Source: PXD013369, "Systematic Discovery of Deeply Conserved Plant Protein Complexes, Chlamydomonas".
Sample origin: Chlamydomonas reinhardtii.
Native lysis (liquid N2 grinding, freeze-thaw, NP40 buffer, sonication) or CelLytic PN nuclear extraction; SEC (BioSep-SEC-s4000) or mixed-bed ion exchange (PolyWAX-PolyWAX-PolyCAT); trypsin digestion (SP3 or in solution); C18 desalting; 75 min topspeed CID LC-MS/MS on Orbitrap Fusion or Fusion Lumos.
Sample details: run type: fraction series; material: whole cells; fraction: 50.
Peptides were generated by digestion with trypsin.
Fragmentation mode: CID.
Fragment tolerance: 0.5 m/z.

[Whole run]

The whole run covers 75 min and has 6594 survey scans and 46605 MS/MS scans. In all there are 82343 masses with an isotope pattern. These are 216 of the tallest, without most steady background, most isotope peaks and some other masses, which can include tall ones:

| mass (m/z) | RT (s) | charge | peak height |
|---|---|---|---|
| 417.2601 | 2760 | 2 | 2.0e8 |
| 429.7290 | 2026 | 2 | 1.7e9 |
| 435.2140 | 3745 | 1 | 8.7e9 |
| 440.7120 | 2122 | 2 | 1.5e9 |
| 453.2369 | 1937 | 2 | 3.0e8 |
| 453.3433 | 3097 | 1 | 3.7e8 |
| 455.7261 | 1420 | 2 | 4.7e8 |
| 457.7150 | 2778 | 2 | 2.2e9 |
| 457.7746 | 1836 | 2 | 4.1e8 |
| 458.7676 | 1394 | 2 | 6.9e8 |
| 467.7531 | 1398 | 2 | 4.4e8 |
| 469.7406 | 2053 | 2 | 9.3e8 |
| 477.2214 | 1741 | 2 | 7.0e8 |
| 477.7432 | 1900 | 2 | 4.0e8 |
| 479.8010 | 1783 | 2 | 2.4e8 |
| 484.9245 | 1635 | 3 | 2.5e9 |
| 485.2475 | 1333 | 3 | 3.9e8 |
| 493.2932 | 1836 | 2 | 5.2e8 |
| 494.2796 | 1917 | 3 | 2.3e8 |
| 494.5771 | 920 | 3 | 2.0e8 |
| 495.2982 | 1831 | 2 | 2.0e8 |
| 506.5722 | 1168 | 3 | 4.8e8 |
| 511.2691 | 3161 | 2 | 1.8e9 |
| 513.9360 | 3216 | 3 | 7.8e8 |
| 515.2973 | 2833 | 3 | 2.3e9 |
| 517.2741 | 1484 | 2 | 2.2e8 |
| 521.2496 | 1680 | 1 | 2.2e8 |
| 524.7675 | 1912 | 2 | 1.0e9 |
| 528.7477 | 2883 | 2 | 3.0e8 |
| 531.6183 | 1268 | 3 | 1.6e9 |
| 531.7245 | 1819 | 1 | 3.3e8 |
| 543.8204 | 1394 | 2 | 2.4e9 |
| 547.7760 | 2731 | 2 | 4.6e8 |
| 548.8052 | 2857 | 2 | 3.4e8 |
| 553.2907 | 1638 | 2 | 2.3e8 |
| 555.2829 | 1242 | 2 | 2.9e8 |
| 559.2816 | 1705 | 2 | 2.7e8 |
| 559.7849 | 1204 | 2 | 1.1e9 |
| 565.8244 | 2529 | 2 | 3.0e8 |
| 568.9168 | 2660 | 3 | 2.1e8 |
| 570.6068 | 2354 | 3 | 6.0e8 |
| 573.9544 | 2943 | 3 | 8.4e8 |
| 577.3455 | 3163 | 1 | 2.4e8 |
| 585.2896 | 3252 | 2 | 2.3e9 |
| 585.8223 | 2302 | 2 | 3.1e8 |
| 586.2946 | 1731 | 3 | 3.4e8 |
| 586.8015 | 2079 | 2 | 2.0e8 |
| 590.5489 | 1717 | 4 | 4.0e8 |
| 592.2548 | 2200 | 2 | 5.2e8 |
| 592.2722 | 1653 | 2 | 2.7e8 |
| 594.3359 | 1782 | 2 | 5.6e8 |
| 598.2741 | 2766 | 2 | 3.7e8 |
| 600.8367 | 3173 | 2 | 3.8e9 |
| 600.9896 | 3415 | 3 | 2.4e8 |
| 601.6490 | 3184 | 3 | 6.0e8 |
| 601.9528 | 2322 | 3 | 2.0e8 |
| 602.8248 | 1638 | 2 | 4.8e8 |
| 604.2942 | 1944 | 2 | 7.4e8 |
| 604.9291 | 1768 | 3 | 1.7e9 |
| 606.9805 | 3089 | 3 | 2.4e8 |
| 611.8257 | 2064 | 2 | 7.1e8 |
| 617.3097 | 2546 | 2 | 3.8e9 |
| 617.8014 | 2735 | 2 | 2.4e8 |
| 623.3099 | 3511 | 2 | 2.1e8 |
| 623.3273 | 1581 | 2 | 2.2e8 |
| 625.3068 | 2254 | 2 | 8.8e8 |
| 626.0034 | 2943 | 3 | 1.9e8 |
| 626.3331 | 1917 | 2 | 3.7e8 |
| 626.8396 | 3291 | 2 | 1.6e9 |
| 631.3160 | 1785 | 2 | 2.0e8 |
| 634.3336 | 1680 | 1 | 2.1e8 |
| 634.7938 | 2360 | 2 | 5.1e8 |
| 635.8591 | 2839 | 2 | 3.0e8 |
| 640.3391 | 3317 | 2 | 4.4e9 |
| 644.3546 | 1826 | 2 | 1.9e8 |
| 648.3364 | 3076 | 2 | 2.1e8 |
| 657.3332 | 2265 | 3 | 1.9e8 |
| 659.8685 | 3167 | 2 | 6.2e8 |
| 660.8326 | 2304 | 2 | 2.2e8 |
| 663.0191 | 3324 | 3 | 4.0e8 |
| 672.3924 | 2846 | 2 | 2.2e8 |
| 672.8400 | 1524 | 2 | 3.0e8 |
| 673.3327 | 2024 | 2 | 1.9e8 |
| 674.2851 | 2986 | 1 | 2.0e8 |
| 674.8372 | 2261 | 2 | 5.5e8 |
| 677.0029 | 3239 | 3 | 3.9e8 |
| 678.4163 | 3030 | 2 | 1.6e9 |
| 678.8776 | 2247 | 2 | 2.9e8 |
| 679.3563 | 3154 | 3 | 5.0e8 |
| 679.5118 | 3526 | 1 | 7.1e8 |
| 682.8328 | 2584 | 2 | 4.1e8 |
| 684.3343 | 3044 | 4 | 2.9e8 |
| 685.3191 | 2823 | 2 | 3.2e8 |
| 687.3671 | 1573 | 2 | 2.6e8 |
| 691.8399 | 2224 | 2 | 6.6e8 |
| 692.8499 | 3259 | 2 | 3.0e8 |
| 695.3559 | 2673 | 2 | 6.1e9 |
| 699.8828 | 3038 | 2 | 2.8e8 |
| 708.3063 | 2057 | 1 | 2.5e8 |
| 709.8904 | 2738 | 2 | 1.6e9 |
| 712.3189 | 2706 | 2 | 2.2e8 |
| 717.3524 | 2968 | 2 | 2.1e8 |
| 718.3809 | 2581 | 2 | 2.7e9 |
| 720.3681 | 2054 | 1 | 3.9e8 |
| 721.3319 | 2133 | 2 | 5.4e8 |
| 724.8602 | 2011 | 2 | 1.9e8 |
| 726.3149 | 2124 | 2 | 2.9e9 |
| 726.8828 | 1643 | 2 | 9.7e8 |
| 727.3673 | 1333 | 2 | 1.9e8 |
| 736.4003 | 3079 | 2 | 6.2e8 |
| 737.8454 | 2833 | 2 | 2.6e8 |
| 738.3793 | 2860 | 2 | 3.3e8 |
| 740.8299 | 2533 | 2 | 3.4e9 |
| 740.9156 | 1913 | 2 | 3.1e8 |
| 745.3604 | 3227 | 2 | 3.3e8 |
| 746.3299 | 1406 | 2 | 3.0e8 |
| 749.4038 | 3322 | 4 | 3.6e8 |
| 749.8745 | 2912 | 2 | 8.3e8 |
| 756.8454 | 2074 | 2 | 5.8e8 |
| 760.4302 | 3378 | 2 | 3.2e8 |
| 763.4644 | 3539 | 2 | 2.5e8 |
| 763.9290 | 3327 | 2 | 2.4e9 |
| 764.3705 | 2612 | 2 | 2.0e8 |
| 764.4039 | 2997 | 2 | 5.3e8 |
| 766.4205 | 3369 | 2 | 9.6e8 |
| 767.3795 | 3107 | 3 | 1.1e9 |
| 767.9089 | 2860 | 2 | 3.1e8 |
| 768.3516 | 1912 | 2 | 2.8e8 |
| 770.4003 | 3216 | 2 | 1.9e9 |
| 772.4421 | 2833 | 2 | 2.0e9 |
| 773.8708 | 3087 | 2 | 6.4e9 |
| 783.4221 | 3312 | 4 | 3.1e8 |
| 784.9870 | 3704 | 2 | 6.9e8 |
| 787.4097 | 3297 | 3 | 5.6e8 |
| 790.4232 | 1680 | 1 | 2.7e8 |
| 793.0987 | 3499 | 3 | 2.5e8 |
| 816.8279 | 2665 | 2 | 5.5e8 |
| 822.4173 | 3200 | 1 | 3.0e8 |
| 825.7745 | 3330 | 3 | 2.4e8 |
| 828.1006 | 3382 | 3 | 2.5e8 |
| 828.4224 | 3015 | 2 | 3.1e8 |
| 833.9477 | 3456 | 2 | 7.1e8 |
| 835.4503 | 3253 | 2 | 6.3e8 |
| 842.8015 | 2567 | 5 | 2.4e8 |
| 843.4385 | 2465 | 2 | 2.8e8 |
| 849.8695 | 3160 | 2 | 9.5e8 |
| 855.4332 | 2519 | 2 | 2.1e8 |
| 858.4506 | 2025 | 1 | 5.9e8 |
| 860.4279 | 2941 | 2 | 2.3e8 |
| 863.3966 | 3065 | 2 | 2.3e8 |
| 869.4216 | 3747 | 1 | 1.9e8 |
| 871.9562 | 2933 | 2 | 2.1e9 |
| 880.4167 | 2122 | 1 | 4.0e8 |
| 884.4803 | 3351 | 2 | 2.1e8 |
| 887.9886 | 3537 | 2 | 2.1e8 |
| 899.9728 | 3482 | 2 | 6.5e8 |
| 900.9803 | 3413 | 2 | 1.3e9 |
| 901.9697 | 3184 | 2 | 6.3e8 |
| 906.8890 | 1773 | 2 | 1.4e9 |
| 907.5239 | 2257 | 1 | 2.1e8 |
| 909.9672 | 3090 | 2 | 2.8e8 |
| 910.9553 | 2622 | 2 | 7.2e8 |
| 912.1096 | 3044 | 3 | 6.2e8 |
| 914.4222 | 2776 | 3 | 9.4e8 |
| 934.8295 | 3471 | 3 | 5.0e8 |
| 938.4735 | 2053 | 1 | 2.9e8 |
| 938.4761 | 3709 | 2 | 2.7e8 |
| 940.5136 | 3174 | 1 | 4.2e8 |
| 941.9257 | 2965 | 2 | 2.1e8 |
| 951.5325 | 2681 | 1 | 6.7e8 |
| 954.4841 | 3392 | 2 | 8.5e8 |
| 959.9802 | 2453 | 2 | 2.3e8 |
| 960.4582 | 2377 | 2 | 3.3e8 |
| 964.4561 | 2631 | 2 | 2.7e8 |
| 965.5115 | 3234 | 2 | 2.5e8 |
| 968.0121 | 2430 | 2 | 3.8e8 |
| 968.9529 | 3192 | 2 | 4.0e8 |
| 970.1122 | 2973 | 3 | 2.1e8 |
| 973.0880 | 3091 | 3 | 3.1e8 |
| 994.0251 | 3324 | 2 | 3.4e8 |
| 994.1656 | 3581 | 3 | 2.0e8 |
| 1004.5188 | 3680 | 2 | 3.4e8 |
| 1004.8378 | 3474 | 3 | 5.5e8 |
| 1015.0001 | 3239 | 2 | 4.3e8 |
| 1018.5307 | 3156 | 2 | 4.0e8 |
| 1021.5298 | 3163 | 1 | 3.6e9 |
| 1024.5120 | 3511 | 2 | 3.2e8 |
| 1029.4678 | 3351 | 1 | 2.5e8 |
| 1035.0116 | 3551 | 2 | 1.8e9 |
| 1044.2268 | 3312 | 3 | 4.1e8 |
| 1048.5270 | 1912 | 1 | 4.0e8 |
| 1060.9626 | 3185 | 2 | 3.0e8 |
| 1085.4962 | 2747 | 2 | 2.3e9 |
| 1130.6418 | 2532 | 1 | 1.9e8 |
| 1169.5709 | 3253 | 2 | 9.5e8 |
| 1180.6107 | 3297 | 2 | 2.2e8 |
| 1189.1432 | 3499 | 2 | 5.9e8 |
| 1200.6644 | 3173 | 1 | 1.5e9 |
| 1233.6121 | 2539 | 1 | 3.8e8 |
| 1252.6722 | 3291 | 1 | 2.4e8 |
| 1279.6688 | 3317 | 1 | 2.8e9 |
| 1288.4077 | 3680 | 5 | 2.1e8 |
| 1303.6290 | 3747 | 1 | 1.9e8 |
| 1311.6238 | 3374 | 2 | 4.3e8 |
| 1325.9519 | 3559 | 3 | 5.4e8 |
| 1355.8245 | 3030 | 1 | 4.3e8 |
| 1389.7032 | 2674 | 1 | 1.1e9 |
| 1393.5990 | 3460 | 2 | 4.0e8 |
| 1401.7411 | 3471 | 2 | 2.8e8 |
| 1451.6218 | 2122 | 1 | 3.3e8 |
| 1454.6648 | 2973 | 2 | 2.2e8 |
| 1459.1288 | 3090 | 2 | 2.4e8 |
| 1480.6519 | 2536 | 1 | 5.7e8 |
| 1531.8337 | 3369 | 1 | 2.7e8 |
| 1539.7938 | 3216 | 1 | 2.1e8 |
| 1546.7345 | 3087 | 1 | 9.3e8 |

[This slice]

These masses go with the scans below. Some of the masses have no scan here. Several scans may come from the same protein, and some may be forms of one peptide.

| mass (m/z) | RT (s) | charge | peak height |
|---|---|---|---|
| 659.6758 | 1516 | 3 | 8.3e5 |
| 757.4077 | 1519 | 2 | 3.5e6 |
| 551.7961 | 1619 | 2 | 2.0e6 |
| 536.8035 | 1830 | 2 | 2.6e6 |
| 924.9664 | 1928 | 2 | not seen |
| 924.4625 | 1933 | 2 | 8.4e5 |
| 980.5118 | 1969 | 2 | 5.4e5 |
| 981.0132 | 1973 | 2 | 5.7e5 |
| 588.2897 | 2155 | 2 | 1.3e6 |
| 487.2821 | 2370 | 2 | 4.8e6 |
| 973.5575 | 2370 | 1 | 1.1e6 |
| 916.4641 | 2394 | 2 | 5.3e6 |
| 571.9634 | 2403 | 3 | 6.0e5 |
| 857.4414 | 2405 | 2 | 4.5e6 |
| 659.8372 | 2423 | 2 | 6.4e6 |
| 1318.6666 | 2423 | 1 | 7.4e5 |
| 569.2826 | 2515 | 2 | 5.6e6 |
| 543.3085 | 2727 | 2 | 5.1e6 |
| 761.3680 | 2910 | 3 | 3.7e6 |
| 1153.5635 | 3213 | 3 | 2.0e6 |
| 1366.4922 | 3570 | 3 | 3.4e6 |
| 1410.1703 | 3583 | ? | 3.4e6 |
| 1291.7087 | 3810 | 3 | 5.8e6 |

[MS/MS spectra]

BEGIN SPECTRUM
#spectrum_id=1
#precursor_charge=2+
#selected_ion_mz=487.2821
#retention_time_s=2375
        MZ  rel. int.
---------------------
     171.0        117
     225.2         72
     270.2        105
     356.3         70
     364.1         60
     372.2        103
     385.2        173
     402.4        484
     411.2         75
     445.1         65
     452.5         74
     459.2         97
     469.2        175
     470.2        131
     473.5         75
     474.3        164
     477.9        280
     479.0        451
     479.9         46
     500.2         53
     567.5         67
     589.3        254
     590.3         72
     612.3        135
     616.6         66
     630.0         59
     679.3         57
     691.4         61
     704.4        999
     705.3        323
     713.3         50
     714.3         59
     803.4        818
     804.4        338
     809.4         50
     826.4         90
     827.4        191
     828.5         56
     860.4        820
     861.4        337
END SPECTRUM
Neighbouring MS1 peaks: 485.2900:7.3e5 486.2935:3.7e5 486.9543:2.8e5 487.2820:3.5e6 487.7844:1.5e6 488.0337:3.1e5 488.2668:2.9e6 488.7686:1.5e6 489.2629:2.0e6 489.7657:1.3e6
Identified fragments: 474.3 y4 | 589.3 y5 | 704.4 y6 | 803.4 y7 | 402.4 y7^2+ | 860.4 y8 | 171.0 b2 | 270.2 b3 | 385.2 b4 | 500.2 b5 | 714.3 b7 | 827.4 b8 | 356.3 y3-NH3 | 809.4 b8-H2O | 590.3 y5 13C | 705.3 y6 13C | 804.4 y7 13C | 828.5 b8 13C | 861.4 y8 13C
Leading candidate: LGVDDTLIK
Assignment confidence: 99%
From: NAD(P)-binding domain-containing protein (CHLRE_06g279850v5, A0A2K3DPM9)

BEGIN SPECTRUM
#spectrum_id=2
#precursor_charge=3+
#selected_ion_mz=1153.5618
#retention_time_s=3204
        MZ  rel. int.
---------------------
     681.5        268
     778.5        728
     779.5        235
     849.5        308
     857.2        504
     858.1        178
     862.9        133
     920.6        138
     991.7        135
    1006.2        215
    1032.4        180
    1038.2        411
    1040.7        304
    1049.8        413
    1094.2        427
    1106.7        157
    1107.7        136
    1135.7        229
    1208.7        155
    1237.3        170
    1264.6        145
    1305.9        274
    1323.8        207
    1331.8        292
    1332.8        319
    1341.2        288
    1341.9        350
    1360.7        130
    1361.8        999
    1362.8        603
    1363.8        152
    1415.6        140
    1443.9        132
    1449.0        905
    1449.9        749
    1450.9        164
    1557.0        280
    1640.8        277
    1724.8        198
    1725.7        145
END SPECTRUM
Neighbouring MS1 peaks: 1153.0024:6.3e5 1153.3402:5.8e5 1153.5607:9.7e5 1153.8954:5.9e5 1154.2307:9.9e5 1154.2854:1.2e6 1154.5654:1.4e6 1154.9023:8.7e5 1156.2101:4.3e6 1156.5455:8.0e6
Identified fragments: 778.5 y6 | 849.5 y7 | 920.6 y8 | 991.7 y9 | 1106.7 y10 | 1264.6 y12 | 1361.8 y13 | 1449.0 y14 | 1443.9 y28^2+ | 1208.7 b10 | 1323.8 b11 | 1724.8 b16 | 862.9 b16^2+ | 1006.2 b19^2+ | 1305.9 b26^2+ | 1341.2 b27^2+ | 681.5 y5 or y13^2+ | 1049.8 b20^2+ or y30^3+ | 779.5 y6 13C | 1107.7 y10 13C | 1362.8 y13 13C | 1449.9 y14 13C | 1725.7 b16 13C
Leading candidate: VNVFLQQHNQDGSDAASAQSPGTDAAAPFFVLR
Assignment confidence: 90%
From: PX domain-containing protein (CHLRE_11g467681v5, A0A2K3D7N4)

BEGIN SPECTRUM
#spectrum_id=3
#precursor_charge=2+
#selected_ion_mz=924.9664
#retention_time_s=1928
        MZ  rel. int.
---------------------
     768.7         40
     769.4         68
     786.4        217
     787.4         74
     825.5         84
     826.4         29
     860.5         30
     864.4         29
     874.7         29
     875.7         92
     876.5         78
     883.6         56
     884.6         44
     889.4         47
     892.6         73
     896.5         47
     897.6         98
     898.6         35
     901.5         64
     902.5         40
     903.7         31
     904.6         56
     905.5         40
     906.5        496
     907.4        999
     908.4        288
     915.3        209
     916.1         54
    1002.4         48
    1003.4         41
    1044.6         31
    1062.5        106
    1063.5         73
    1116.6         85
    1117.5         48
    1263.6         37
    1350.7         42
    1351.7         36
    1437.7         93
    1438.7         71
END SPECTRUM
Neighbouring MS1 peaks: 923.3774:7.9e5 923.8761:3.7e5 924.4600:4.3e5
Identified fragments: 786.4 y7 | 901.5 y8 | 1002.4 y9 | 1116.6 y11 | 1263.6 y12 | 1350.7 y13 | 1437.7 y14 | 825.5 y16^2+ | 1062.5 b11 | 769.4 y7-NH3 | 1044.6 b11-H2O | 915.3 precursor-H2O^2+ | 787.4 y7 13C | 902.5 y8 13C | 1063.5 b11 13C | 1117.5 y11 13C | 1351.7 y13 13C | 1438.7 y14 13C
Leading candidate: VVLVSSM(+15.99)GGTDPSNNLNK as its M+1 isotope
Assignment confidence: 99%
From: NAD(P)-binding domain-containing protein (CHLRE_06g279850v5, A0A2K3DPM9)

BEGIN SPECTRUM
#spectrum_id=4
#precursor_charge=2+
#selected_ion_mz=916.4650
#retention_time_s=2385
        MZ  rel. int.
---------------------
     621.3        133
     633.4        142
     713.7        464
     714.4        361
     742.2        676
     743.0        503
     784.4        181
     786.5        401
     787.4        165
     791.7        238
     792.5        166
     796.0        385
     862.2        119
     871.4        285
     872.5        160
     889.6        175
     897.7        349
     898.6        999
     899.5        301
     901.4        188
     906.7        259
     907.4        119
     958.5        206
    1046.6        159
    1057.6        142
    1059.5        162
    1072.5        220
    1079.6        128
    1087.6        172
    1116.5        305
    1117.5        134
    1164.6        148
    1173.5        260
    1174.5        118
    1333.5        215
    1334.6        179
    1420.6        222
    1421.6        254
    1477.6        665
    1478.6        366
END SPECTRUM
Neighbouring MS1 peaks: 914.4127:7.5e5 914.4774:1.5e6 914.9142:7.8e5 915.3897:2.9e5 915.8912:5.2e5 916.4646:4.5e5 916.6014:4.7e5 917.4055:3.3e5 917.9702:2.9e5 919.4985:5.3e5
Identified fragments: 786.5 y7 | 901.4 y8 | 1059.5 y10 | 1116.5 y11 | 1334.6 y13 | 1421.6 y14 | 1046.6 b11 | 907.4 precursor-H2O^2+ | 787.4 y7 13C | 1117.5 y11 13C
Leading candidate: VVLVSSMGGTDPSNNLNK
Assignment confidence: 90%
From: NAD(P)-binding domain-containing protein (CHLRE_06g279850v5, A0A2K3DPM9)

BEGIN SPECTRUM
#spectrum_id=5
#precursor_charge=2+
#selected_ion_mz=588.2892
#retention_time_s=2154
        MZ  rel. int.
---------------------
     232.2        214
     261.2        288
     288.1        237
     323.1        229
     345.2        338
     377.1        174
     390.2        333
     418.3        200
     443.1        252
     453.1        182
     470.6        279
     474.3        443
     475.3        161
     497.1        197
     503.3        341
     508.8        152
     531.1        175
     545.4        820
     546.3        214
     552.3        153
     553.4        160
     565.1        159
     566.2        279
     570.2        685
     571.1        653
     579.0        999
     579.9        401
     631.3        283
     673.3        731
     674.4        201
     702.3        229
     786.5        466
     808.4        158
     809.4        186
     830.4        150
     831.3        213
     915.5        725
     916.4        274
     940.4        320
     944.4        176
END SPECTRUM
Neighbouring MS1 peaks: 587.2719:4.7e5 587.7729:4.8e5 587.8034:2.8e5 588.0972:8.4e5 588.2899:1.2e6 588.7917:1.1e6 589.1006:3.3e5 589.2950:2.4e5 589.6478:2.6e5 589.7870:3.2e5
Identified fragments: 232.2 y2 | 345.2 y3 | 474.3 y4 | 545.4 y5 | 673.3 y6 | 786.5 y7 | 915.5 y8 | 261.2 b2 | 390.2 b3 | 503.3 b4 | 631.3 b5 | 702.3 b6 | 831.3 b7 | 944.4 b8 | 579.0 precursor-H2O^2+ | 475.3 y4 13C | 546.3 y5 13C | 674.4 y6 13C | 916.4 y8 13C
Leading candidate: MEELQAELGR
Assignment confidence: 99%
From: PX domain-containing protein (CHLRE_11g467681v5, A0A2K3D7N4)

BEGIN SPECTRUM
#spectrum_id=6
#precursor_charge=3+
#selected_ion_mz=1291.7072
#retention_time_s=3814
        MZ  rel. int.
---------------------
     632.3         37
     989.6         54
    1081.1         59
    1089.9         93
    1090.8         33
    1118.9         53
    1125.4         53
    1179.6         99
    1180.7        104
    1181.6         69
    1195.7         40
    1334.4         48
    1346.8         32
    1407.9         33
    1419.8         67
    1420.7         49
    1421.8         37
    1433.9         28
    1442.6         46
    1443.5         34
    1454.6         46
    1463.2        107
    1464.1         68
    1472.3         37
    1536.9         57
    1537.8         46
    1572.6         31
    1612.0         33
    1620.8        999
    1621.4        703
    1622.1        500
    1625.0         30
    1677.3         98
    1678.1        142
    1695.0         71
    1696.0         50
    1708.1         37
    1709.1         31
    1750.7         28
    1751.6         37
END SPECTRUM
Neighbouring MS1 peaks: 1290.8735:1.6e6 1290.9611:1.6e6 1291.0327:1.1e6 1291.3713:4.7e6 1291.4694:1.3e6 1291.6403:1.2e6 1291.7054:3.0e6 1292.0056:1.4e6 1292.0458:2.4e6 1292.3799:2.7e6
Identified fragments: 1708.1 y15 | 1118.9 y21^2+ | 1463.2 y28^2+ | 1620.8 y31^2+ | 1677.3 y32^2+ | 1750.7 y33^2+ | 1180.7 b25^2+ | 1709.1 y15 13C
Leading candidate: GGADAFLPAFSGC(+57.02)DAVVIATSGVPVLKPLSLIPVFWAK as its M+2 isotope
Assignment confidence: 60%
From: NAD(P)-binding domain-containing protein (CHLRE_06g279850v5, A0A2K3DPM9), if the peptide is right

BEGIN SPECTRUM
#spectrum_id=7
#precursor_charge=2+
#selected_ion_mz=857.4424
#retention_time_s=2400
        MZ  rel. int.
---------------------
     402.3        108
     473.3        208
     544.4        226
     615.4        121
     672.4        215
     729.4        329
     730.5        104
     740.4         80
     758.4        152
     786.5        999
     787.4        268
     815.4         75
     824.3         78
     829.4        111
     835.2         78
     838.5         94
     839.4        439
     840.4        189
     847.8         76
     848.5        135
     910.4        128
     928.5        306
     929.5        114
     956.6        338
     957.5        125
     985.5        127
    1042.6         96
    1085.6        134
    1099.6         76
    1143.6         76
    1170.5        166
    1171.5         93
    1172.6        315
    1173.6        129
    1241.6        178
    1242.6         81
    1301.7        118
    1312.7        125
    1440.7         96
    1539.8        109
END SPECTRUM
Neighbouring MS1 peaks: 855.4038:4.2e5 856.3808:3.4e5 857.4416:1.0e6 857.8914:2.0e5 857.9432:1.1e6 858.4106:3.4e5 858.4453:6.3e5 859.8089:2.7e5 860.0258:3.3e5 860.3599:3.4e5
Identified fragments: 402.3 y3 | 473.3 y4 | 544.4 y5 | 615.4 y6 | 672.4 y7 | 729.4 y8 | 786.5 y9 | 956.6 y11 | 1085.6 y12 | 1172.6 y13 | 1301.7 y14 | 758.4 b7 | 928.5 b9 | 985.5 b10 | 1042.6 b11 | 1099.6 b12 | 1170.5 b13 | 1241.6 b14 | 1312.7 b15 | 1440.7 b16 | 1539.8 b17 | 740.4 b7-H2O | 839.4 b8-H2O | 910.4 b9-H2O | 829.4 a8 | 848.5 precursor-H2O^2+ | 730.5 y8 13C | 787.4 y9 13C | 929.5 b9 13C | 957.5 y11 13C | 1171.5 b13 13C | 1173.6 y13 13C | 1242.6 b14 13C
Leading candidate: LGELESEVAGGGAAAQVR
Assignment confidence: 99%
From: PX domain-containing protein (CHLRE_11g467681v5, A0A2K3D7N4)

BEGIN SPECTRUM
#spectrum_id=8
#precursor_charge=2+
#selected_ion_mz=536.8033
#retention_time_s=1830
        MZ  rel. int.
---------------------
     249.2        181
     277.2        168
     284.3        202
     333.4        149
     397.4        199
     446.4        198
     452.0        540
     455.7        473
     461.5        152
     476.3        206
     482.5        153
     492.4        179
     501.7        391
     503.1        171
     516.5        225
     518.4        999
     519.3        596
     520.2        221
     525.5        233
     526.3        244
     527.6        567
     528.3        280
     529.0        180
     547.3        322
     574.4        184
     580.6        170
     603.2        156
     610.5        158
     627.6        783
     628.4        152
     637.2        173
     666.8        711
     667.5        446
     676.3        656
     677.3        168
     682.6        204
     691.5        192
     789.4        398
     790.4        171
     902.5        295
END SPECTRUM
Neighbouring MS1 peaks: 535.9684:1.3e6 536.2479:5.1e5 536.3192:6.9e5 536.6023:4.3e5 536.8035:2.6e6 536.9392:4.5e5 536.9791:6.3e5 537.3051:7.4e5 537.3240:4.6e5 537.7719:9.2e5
Identified fragments: 476.3 y4 | 547.3 y5 | 676.3 y6 | 789.4 y7 | 902.5 y8 | 452.0 y8^2+ | 501.7 y9^2+ | 284.3 b3 | 397.4 b4 | 526.3 b5 | 527.6 precursor-H2O^2+ | 677.3 y6 13C | 790.4 y7 13C
Leading candidate: AVLLEAETAR
Assignment confidence: 99%
From: PX domain-containing protein (CHLRE_11g467681v5, A0A2K3D7N4)

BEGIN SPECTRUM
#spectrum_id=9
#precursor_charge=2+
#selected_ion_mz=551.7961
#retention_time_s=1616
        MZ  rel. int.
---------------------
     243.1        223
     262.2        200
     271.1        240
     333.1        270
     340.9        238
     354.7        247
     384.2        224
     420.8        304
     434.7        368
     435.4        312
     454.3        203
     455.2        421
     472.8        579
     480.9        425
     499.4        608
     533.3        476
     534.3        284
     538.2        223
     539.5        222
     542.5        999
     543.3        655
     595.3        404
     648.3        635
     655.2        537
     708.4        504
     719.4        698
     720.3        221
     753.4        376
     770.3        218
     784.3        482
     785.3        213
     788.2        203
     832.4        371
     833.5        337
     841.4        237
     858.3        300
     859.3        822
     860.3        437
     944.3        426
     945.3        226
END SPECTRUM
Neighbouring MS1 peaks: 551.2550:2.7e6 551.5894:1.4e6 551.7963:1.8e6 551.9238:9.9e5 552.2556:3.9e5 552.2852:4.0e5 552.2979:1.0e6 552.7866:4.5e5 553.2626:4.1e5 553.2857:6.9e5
Identified fragments: 262.2 y2 | 333.1 y3 | 533.3 y5 | 648.3 y6 | 719.4 y7 | 832.4 y8 | 480.9 y9^2+ | 271.1 b3 | 384.2 b4 | 455.2 b5 | 770.3 b8 | 841.4 b9 | 243.1 a3 | 542.5 precursor-H2O^2+ | 720.3 y7 13C
Leading candidate: AAQLADSLASR
Assignment confidence: 99%
From: PX domain-containing protein (CHLRE_11g467681v5, A0A2K3D7N4)

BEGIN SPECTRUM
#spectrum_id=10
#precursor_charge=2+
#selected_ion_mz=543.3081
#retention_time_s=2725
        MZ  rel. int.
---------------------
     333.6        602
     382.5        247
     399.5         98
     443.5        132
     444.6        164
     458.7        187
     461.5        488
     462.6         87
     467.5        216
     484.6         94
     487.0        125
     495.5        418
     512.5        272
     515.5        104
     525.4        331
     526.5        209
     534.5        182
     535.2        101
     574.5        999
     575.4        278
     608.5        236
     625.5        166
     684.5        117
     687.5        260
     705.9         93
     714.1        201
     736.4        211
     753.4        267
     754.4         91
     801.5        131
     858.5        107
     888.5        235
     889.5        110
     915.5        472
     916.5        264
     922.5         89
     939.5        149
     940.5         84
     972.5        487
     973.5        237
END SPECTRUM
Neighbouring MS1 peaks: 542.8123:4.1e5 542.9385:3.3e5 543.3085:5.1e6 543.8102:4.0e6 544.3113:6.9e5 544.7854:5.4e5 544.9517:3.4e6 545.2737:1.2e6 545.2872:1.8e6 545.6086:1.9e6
Identified fragments: 333.6 y2 | 461.5 y3 | 574.5 y4 | 687.5 y5 | 801.5 y6 | 858.5 y7 | 915.5 y8 | 972.5 y9 | 487.0 y9^2+ | 512.5 b6 | 625.5 b7 | 753.4 b8 | 939.5 b9 | 608.5 b7-NH3 | 736.4 b8-NH3 | 534.5 precursor-H2O^2+ | 462.6 y3 13C | 575.4 y4 13C | 754.4 b8 13C | 916.5 y8 13C | 940.5 b9 13C | 973.5 y9 13C
Leading candidate: LGGGNILQWK
Assignment confidence: 99%
From: NAD(P)-binding domain-containing protein (CHLRE_06g279850v5, A0A2K3DPM9)

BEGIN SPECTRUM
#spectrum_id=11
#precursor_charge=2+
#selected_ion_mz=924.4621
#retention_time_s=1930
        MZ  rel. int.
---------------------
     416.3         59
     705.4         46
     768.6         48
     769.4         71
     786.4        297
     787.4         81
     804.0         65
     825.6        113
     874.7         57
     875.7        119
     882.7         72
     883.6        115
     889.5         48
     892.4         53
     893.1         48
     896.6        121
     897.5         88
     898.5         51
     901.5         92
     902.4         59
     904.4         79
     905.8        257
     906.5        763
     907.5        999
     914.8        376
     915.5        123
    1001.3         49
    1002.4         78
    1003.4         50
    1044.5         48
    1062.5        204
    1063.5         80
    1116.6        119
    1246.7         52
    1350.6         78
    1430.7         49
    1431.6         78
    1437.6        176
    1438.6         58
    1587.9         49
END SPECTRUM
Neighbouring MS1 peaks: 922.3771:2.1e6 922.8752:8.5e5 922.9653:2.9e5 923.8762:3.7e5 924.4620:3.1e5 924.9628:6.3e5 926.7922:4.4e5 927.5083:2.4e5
Compared with scan 4, this peptide measures about 15.99 Da heavier. Recurring here: that scan's y7, y8 and y11. Shifted by that mass: scan 4's b11 to 1062.5, y13 to 1350.6, y14 to 1437.6.
Identified fragments: 786.4 y7 | 901.5 y8 | 1002.4 y9 | 1116.6 y11 | 1350.6 y13 | 1437.6 y14 | 825.6 y16^2+ | 1062.5 b11 | 1246.7 b13 | 1587.9 b16 | 769.4 y7-NH3 | 1044.5 b11-H2O | 915.5 precursor-H2O^2+ | 787.4 y7 13C | 902.4 y8 13C | 1003.4 y9 13C | 1063.5 b11 13C | 1438.6 y14 13C
Leading candidate: VVLVSSM(+15.99)GGTDPSNNLNK
Assignment confidence: 99%
From: NAD(P)-binding domain-containing protein (CHLRE_06g279850v5, A0A2K3DPM9)

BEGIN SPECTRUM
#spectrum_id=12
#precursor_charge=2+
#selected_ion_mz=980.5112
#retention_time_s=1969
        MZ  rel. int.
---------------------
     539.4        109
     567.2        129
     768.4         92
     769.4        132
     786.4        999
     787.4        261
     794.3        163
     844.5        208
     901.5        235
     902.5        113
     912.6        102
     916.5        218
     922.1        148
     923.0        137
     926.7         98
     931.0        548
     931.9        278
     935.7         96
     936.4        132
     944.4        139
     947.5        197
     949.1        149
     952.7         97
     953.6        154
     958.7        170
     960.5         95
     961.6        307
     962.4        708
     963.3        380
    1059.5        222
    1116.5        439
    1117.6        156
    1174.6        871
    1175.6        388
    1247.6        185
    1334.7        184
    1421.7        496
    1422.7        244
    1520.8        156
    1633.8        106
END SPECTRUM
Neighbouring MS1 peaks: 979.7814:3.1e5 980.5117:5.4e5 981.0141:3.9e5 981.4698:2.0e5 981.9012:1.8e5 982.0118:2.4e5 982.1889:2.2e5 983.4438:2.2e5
Against scan 4, the neutral mass is about 128.09 Da heavier. Shared peaks include that scan's y7, y10, y11, y13 and y14. Shifted by that mass: scan 4's b11 to 1174.6 (b12 here).
Identified fragments: 786.4 y7 | 1059.5 y10 | 1116.5 y11 | 1247.6 y12 | 1334.7 y13 | 1421.7 y14 | 1520.8 y15 | 1633.8 y16 | 916.5 y18^2+ | 539.4 b5 | 844.5 b8 | 1174.6 b12 | 768.4 y7-H2O | 769.4 y7-NH3 | 901.5 b9 or y8 | 787.4 y7 13C | 1117.6 y11 13C | 1175.6 b12 13C | 1422.7 y14 13C
Leading candidate: KVVLVSSMGGTDPSNNLNK
Assignment confidence: 99%
From: NAD(P)-binding domain-containing protein (CHLRE_06g279850v5, A0A2K3DPM9)

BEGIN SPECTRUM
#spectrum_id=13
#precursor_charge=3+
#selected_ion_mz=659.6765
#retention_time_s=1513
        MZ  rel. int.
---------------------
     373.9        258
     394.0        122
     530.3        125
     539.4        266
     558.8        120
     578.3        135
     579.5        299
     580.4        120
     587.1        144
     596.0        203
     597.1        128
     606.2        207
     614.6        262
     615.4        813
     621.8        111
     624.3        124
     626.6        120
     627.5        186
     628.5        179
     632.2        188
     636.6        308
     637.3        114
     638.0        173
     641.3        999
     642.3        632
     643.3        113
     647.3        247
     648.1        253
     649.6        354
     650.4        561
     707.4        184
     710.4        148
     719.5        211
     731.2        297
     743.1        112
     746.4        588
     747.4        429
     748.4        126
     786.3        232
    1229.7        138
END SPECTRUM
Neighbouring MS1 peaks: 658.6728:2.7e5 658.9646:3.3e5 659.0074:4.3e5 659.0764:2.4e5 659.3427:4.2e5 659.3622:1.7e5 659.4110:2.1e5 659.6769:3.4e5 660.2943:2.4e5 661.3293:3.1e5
Identified fragments: 786.3 y7 | 394.0 y7^2+ | 530.3 y10^2+ | 558.8 y11^2+ | 632.2 y12^2+ | 719.5 y14^2+ | 539.4 b5 | 596.0 b12^2+ | 710.4 y14-H2O^2+
Leading candidate: KVVLVSSM(+15.99)GGTDPSNNLNK as its M+1 isotope
Assignment confidence: 80%
From: NAD(P)-binding domain-containing protein (CHLRE_06g279850v5, A0A2K3DPM9), if the peptide is right

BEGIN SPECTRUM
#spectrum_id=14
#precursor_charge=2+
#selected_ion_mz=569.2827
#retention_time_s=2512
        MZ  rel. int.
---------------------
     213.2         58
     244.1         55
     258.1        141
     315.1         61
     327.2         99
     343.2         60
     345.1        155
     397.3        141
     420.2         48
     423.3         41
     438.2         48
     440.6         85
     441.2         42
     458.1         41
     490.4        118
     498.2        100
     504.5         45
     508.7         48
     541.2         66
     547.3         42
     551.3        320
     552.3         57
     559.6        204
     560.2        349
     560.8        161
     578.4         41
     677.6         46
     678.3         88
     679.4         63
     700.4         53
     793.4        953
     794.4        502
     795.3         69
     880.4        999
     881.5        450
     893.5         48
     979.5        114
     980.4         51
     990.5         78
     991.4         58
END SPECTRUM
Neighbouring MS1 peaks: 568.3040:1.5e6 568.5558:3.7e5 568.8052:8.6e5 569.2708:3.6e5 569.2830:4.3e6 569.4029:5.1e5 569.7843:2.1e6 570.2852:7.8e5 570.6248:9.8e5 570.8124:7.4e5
Identified fragments: 420.2 y3 | 793.4 y6 | 397.3 y6^2+ | 880.4 y7 | 440.6 y7^2+ | 979.5 y8 | 490.4 y8^2+ | 258.1 b3 | 345.1 b4 | 991.4 b9 | 315.1 y2-H2O | 678.3 y5-H2O | 327.2 b4-H2O | 700.4 b7-H2O | 560.2 precursor-H2O^2+ | 794.4 y6 13C | 881.5 y7 13C | 980.4 y8 13C
Leading candidate: TGVSPEFSWK
Assignment confidence: 99%
From: NAD(P)-binding domain-containing protein (CHLRE_06g279850v5, A0A2K3DPM9)

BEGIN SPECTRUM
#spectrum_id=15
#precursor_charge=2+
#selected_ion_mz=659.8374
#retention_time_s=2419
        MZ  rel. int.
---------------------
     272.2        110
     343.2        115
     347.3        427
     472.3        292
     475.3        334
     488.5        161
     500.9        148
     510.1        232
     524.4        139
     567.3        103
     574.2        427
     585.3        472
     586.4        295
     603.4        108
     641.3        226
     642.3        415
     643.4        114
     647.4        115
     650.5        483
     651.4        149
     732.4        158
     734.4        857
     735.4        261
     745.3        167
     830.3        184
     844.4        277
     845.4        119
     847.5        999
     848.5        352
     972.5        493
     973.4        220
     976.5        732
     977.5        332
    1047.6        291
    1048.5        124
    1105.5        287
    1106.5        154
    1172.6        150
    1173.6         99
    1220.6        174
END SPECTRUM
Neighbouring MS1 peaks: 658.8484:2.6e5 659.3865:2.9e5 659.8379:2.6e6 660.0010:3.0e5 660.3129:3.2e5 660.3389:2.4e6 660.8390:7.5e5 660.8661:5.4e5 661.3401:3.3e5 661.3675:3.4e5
Identified fragments: 347.3 y3 | 475.3 y4 | 734.4 y6 | 847.5 y7 | 976.5 y8 | 1047.6 y9 | 524.4 y9^2+ | 272.2 b3 | 343.2 b4 | 472.3 b5 | 585.3 b6 | 745.3 b7 | 844.4 b8 | 972.5 b9 | 1172.6 b11 | 567.3 b6-H2O | 574.2 y5 or y10^2+ | 650.5 precursor-H2O^2+ | 735.4 y6 13C | 845.4 b8 13C | 848.5 y7 13C | 973.4 b9 13C | 977.5 y8 13C | 1048.5 y9 13C | 1173.6 b11 13C
Leading candidate: GDVAELC(+57.02)VQSLK
Assignment confidence: 99%
From: NAD(P)-binding domain-containing protein (CHLRE_06g279850v5, A0A2K3DPM9)

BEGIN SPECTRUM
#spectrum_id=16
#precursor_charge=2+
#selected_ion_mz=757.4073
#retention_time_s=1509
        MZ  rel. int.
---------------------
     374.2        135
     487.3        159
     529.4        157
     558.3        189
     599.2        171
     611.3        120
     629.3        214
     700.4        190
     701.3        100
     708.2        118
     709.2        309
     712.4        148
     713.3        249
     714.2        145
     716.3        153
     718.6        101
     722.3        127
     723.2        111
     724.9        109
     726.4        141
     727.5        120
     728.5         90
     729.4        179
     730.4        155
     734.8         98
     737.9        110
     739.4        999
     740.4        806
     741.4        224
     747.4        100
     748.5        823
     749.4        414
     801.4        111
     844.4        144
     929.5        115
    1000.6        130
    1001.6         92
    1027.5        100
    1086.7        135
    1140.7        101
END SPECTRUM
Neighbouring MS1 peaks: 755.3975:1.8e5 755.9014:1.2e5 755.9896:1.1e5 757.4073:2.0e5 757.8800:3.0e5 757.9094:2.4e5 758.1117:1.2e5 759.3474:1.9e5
Identified fragments: 374.2 y3 | 487.3 y4 | 558.3 y5 | 629.3 y6 | 700.4 y7 | 801.4 y8 | 929.5 y9 | 1000.6 y10 | 713.3 b8 | 1027.5 b12 | 1140.7 b13 | 611.3 y6-H2O | 748.5 precursor-H2O^2+ | 701.3 y7 13C | 714.2 b8 13C | 1001.6 y10 13C
Leading candidate: AAAATQAQTAAALQAR
Assignment confidence: 99%
From: PX domain-containing protein (CHLRE_11g467681v5, A0A2K3D7N4)

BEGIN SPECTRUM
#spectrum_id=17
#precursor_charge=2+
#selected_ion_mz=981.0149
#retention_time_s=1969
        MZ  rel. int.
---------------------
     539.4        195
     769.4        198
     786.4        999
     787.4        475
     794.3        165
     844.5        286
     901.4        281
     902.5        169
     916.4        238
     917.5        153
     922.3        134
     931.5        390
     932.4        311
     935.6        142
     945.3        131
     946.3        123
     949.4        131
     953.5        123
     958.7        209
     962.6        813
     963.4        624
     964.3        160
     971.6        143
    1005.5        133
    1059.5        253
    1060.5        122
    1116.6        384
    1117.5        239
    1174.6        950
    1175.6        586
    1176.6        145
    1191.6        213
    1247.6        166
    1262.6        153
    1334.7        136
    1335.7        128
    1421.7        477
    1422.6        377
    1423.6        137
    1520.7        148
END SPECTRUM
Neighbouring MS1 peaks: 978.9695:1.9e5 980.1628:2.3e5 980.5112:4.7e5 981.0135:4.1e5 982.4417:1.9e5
Identified fragments: 786.4 y7 | 901.4 y8 | 1116.6 y11 | 1247.6 y12 | 1334.7 y13 | 1421.7 y14 | 1520.7 y15 | 916.4 y18^2+ | 539.4 b5 | 844.5 b8 | 958.7 b10 | 1174.6 b12 | 769.4 y7-NH3 | 1059.5 y10 or b11 | 971.6 precursor-H2O^2+ | 787.4 y7 13C | 902.5 y8 13C | 1117.5 y11 13C | 1175.6 b12 13C | 1335.7 y13 13C | 1422.6 y14 13C
Leading candidate: KVVLVSSMGGTDPSNNLNK as its M+1 isotope
Assignment confidence: 99%
From: NAD(P)-binding domain-containing protein (CHLRE_06g279850v5, A0A2K3DPM9)

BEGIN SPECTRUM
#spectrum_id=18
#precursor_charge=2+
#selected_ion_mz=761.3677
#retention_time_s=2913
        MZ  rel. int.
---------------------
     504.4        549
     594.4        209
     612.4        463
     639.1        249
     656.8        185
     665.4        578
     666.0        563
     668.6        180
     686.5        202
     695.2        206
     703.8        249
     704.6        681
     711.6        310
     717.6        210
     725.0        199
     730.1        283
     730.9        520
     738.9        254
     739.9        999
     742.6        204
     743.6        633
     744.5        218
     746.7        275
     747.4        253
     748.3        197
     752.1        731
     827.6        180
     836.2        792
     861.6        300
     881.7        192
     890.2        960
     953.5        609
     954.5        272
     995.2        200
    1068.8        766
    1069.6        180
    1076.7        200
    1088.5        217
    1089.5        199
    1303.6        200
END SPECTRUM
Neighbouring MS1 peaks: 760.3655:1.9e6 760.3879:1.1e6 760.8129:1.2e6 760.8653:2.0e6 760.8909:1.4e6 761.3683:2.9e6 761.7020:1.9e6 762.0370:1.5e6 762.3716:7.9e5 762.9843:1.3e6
Identified fragments: none
Leading candidate: no peptide assigned

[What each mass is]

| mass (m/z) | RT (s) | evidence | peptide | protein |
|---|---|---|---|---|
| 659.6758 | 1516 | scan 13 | KVVLVSSM(+15.99)GGTDPSNNLNK as its M+1 isotope (uncertain) | NAD(P)-binding domain-containing protein (A0A2K3DPM9), if the peptide is right |
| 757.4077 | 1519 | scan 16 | AAAATQAQTAAALQAR | PX domain-containing protein (A0A2K3D7N4) |
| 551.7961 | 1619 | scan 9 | AAQLADSLASR | PX domain-containing protein (A0A2K3D7N4) |
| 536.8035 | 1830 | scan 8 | AVLLEAETAR | PX domain-containing protein (A0A2K3D7N4) |
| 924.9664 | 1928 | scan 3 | VVLVSSM(+15.99)GGTDPSNNLNK as its M+1 isotope | NAD(P)-binding domain-containing protein (A0A2K3DPM9) |
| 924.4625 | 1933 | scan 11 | VVLVSSM(+15.99)GGTDPSNNLNK | NAD(P)-binding domain-containing protein (A0A2K3DPM9) |
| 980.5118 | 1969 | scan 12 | KVVLVSSMGGTDPSNNLNK | NAD(P)-binding domain-containing protein (A0A2K3DPM9) |
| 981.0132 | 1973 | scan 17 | KVVLVSSMGGTDPSNNLNK as its M+1 isotope | NAD(P)-binding domain-containing protein (A0A2K3DPM9) |
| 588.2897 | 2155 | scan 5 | MEELQAELGR | PX domain-containing protein (A0A2K3D7N4) |
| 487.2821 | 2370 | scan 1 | LGVDDTLIK | NAD(P)-binding domain-containing protein (A0A2K3DPM9) |
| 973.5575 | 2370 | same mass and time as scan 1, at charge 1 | LGVDDTLIK | NAD(P)-binding domain-containing protein (A0A2K3DPM9) |
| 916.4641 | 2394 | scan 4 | VVLVSSMGGTDPSNNLNK | NAD(P)-binding domain-containing protein (A0A2K3DPM9) |
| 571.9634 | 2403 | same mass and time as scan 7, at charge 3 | LGELESEVAGGGAAAQVR | PX domain-containing protein (A0A2K3D7N4) |
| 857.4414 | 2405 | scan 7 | LGELESEVAGGGAAAQVR | PX domain-containing protein (A0A2K3D7N4) |
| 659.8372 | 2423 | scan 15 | GDVAELC(+57.02)VQSLK | NAD(P)-binding domain-containing protein (A0A2K3DPM9) |
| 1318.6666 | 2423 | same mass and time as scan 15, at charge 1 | GDVAELC(+57.02)VQSLK | NAD(P)-binding domain-containing protein (A0A2K3DPM9) |
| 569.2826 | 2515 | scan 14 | TGVSPEFSWK | NAD(P)-binding domain-containing protein (A0A2K3DPM9) |
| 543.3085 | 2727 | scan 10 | LGGGNILQWK | NAD(P)-binding domain-containing protein (A0A2K3DPM9) |
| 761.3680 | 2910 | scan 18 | unknown | - |
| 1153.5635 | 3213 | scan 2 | VNVFLQQHNQDGSDAASAQSPGTDAAAPFFVLR | PX domain-containing protein (A0A2K3D7N4) |
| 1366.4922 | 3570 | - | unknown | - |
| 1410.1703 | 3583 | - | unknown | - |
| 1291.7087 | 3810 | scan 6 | GGADAFLPAFSGC(+57.02)DAVVIATSGVPVLKPLSLIPVFWAK as its M+2 isotope (uncertain) | NAD(P)-binding domain-containing protein (A0A2K3DPM9), if the peptide is right |

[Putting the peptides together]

- Scans 1, 3, 4, 10, 11, 12, 14, 15 and 17: 6 peptides of NAD(P)-binding domain-containing protein (CHLRE_06g279850v5, A0A2K3DPM9). These scans cover residues 100-109, 136-164, 198-206 and 215-226 of its 271 residues. Scans 6 and 13 may belong here too.
- Scans 2, 5, 7, 8, 9 and 16: 6 peptides of PX domain-containing protein (CHLRE_11g467681v5, A0A2K3D7N4). These scans cover residues 28-60, 427-454, 461-471, 545-554 and 650-665 of its 695 residues.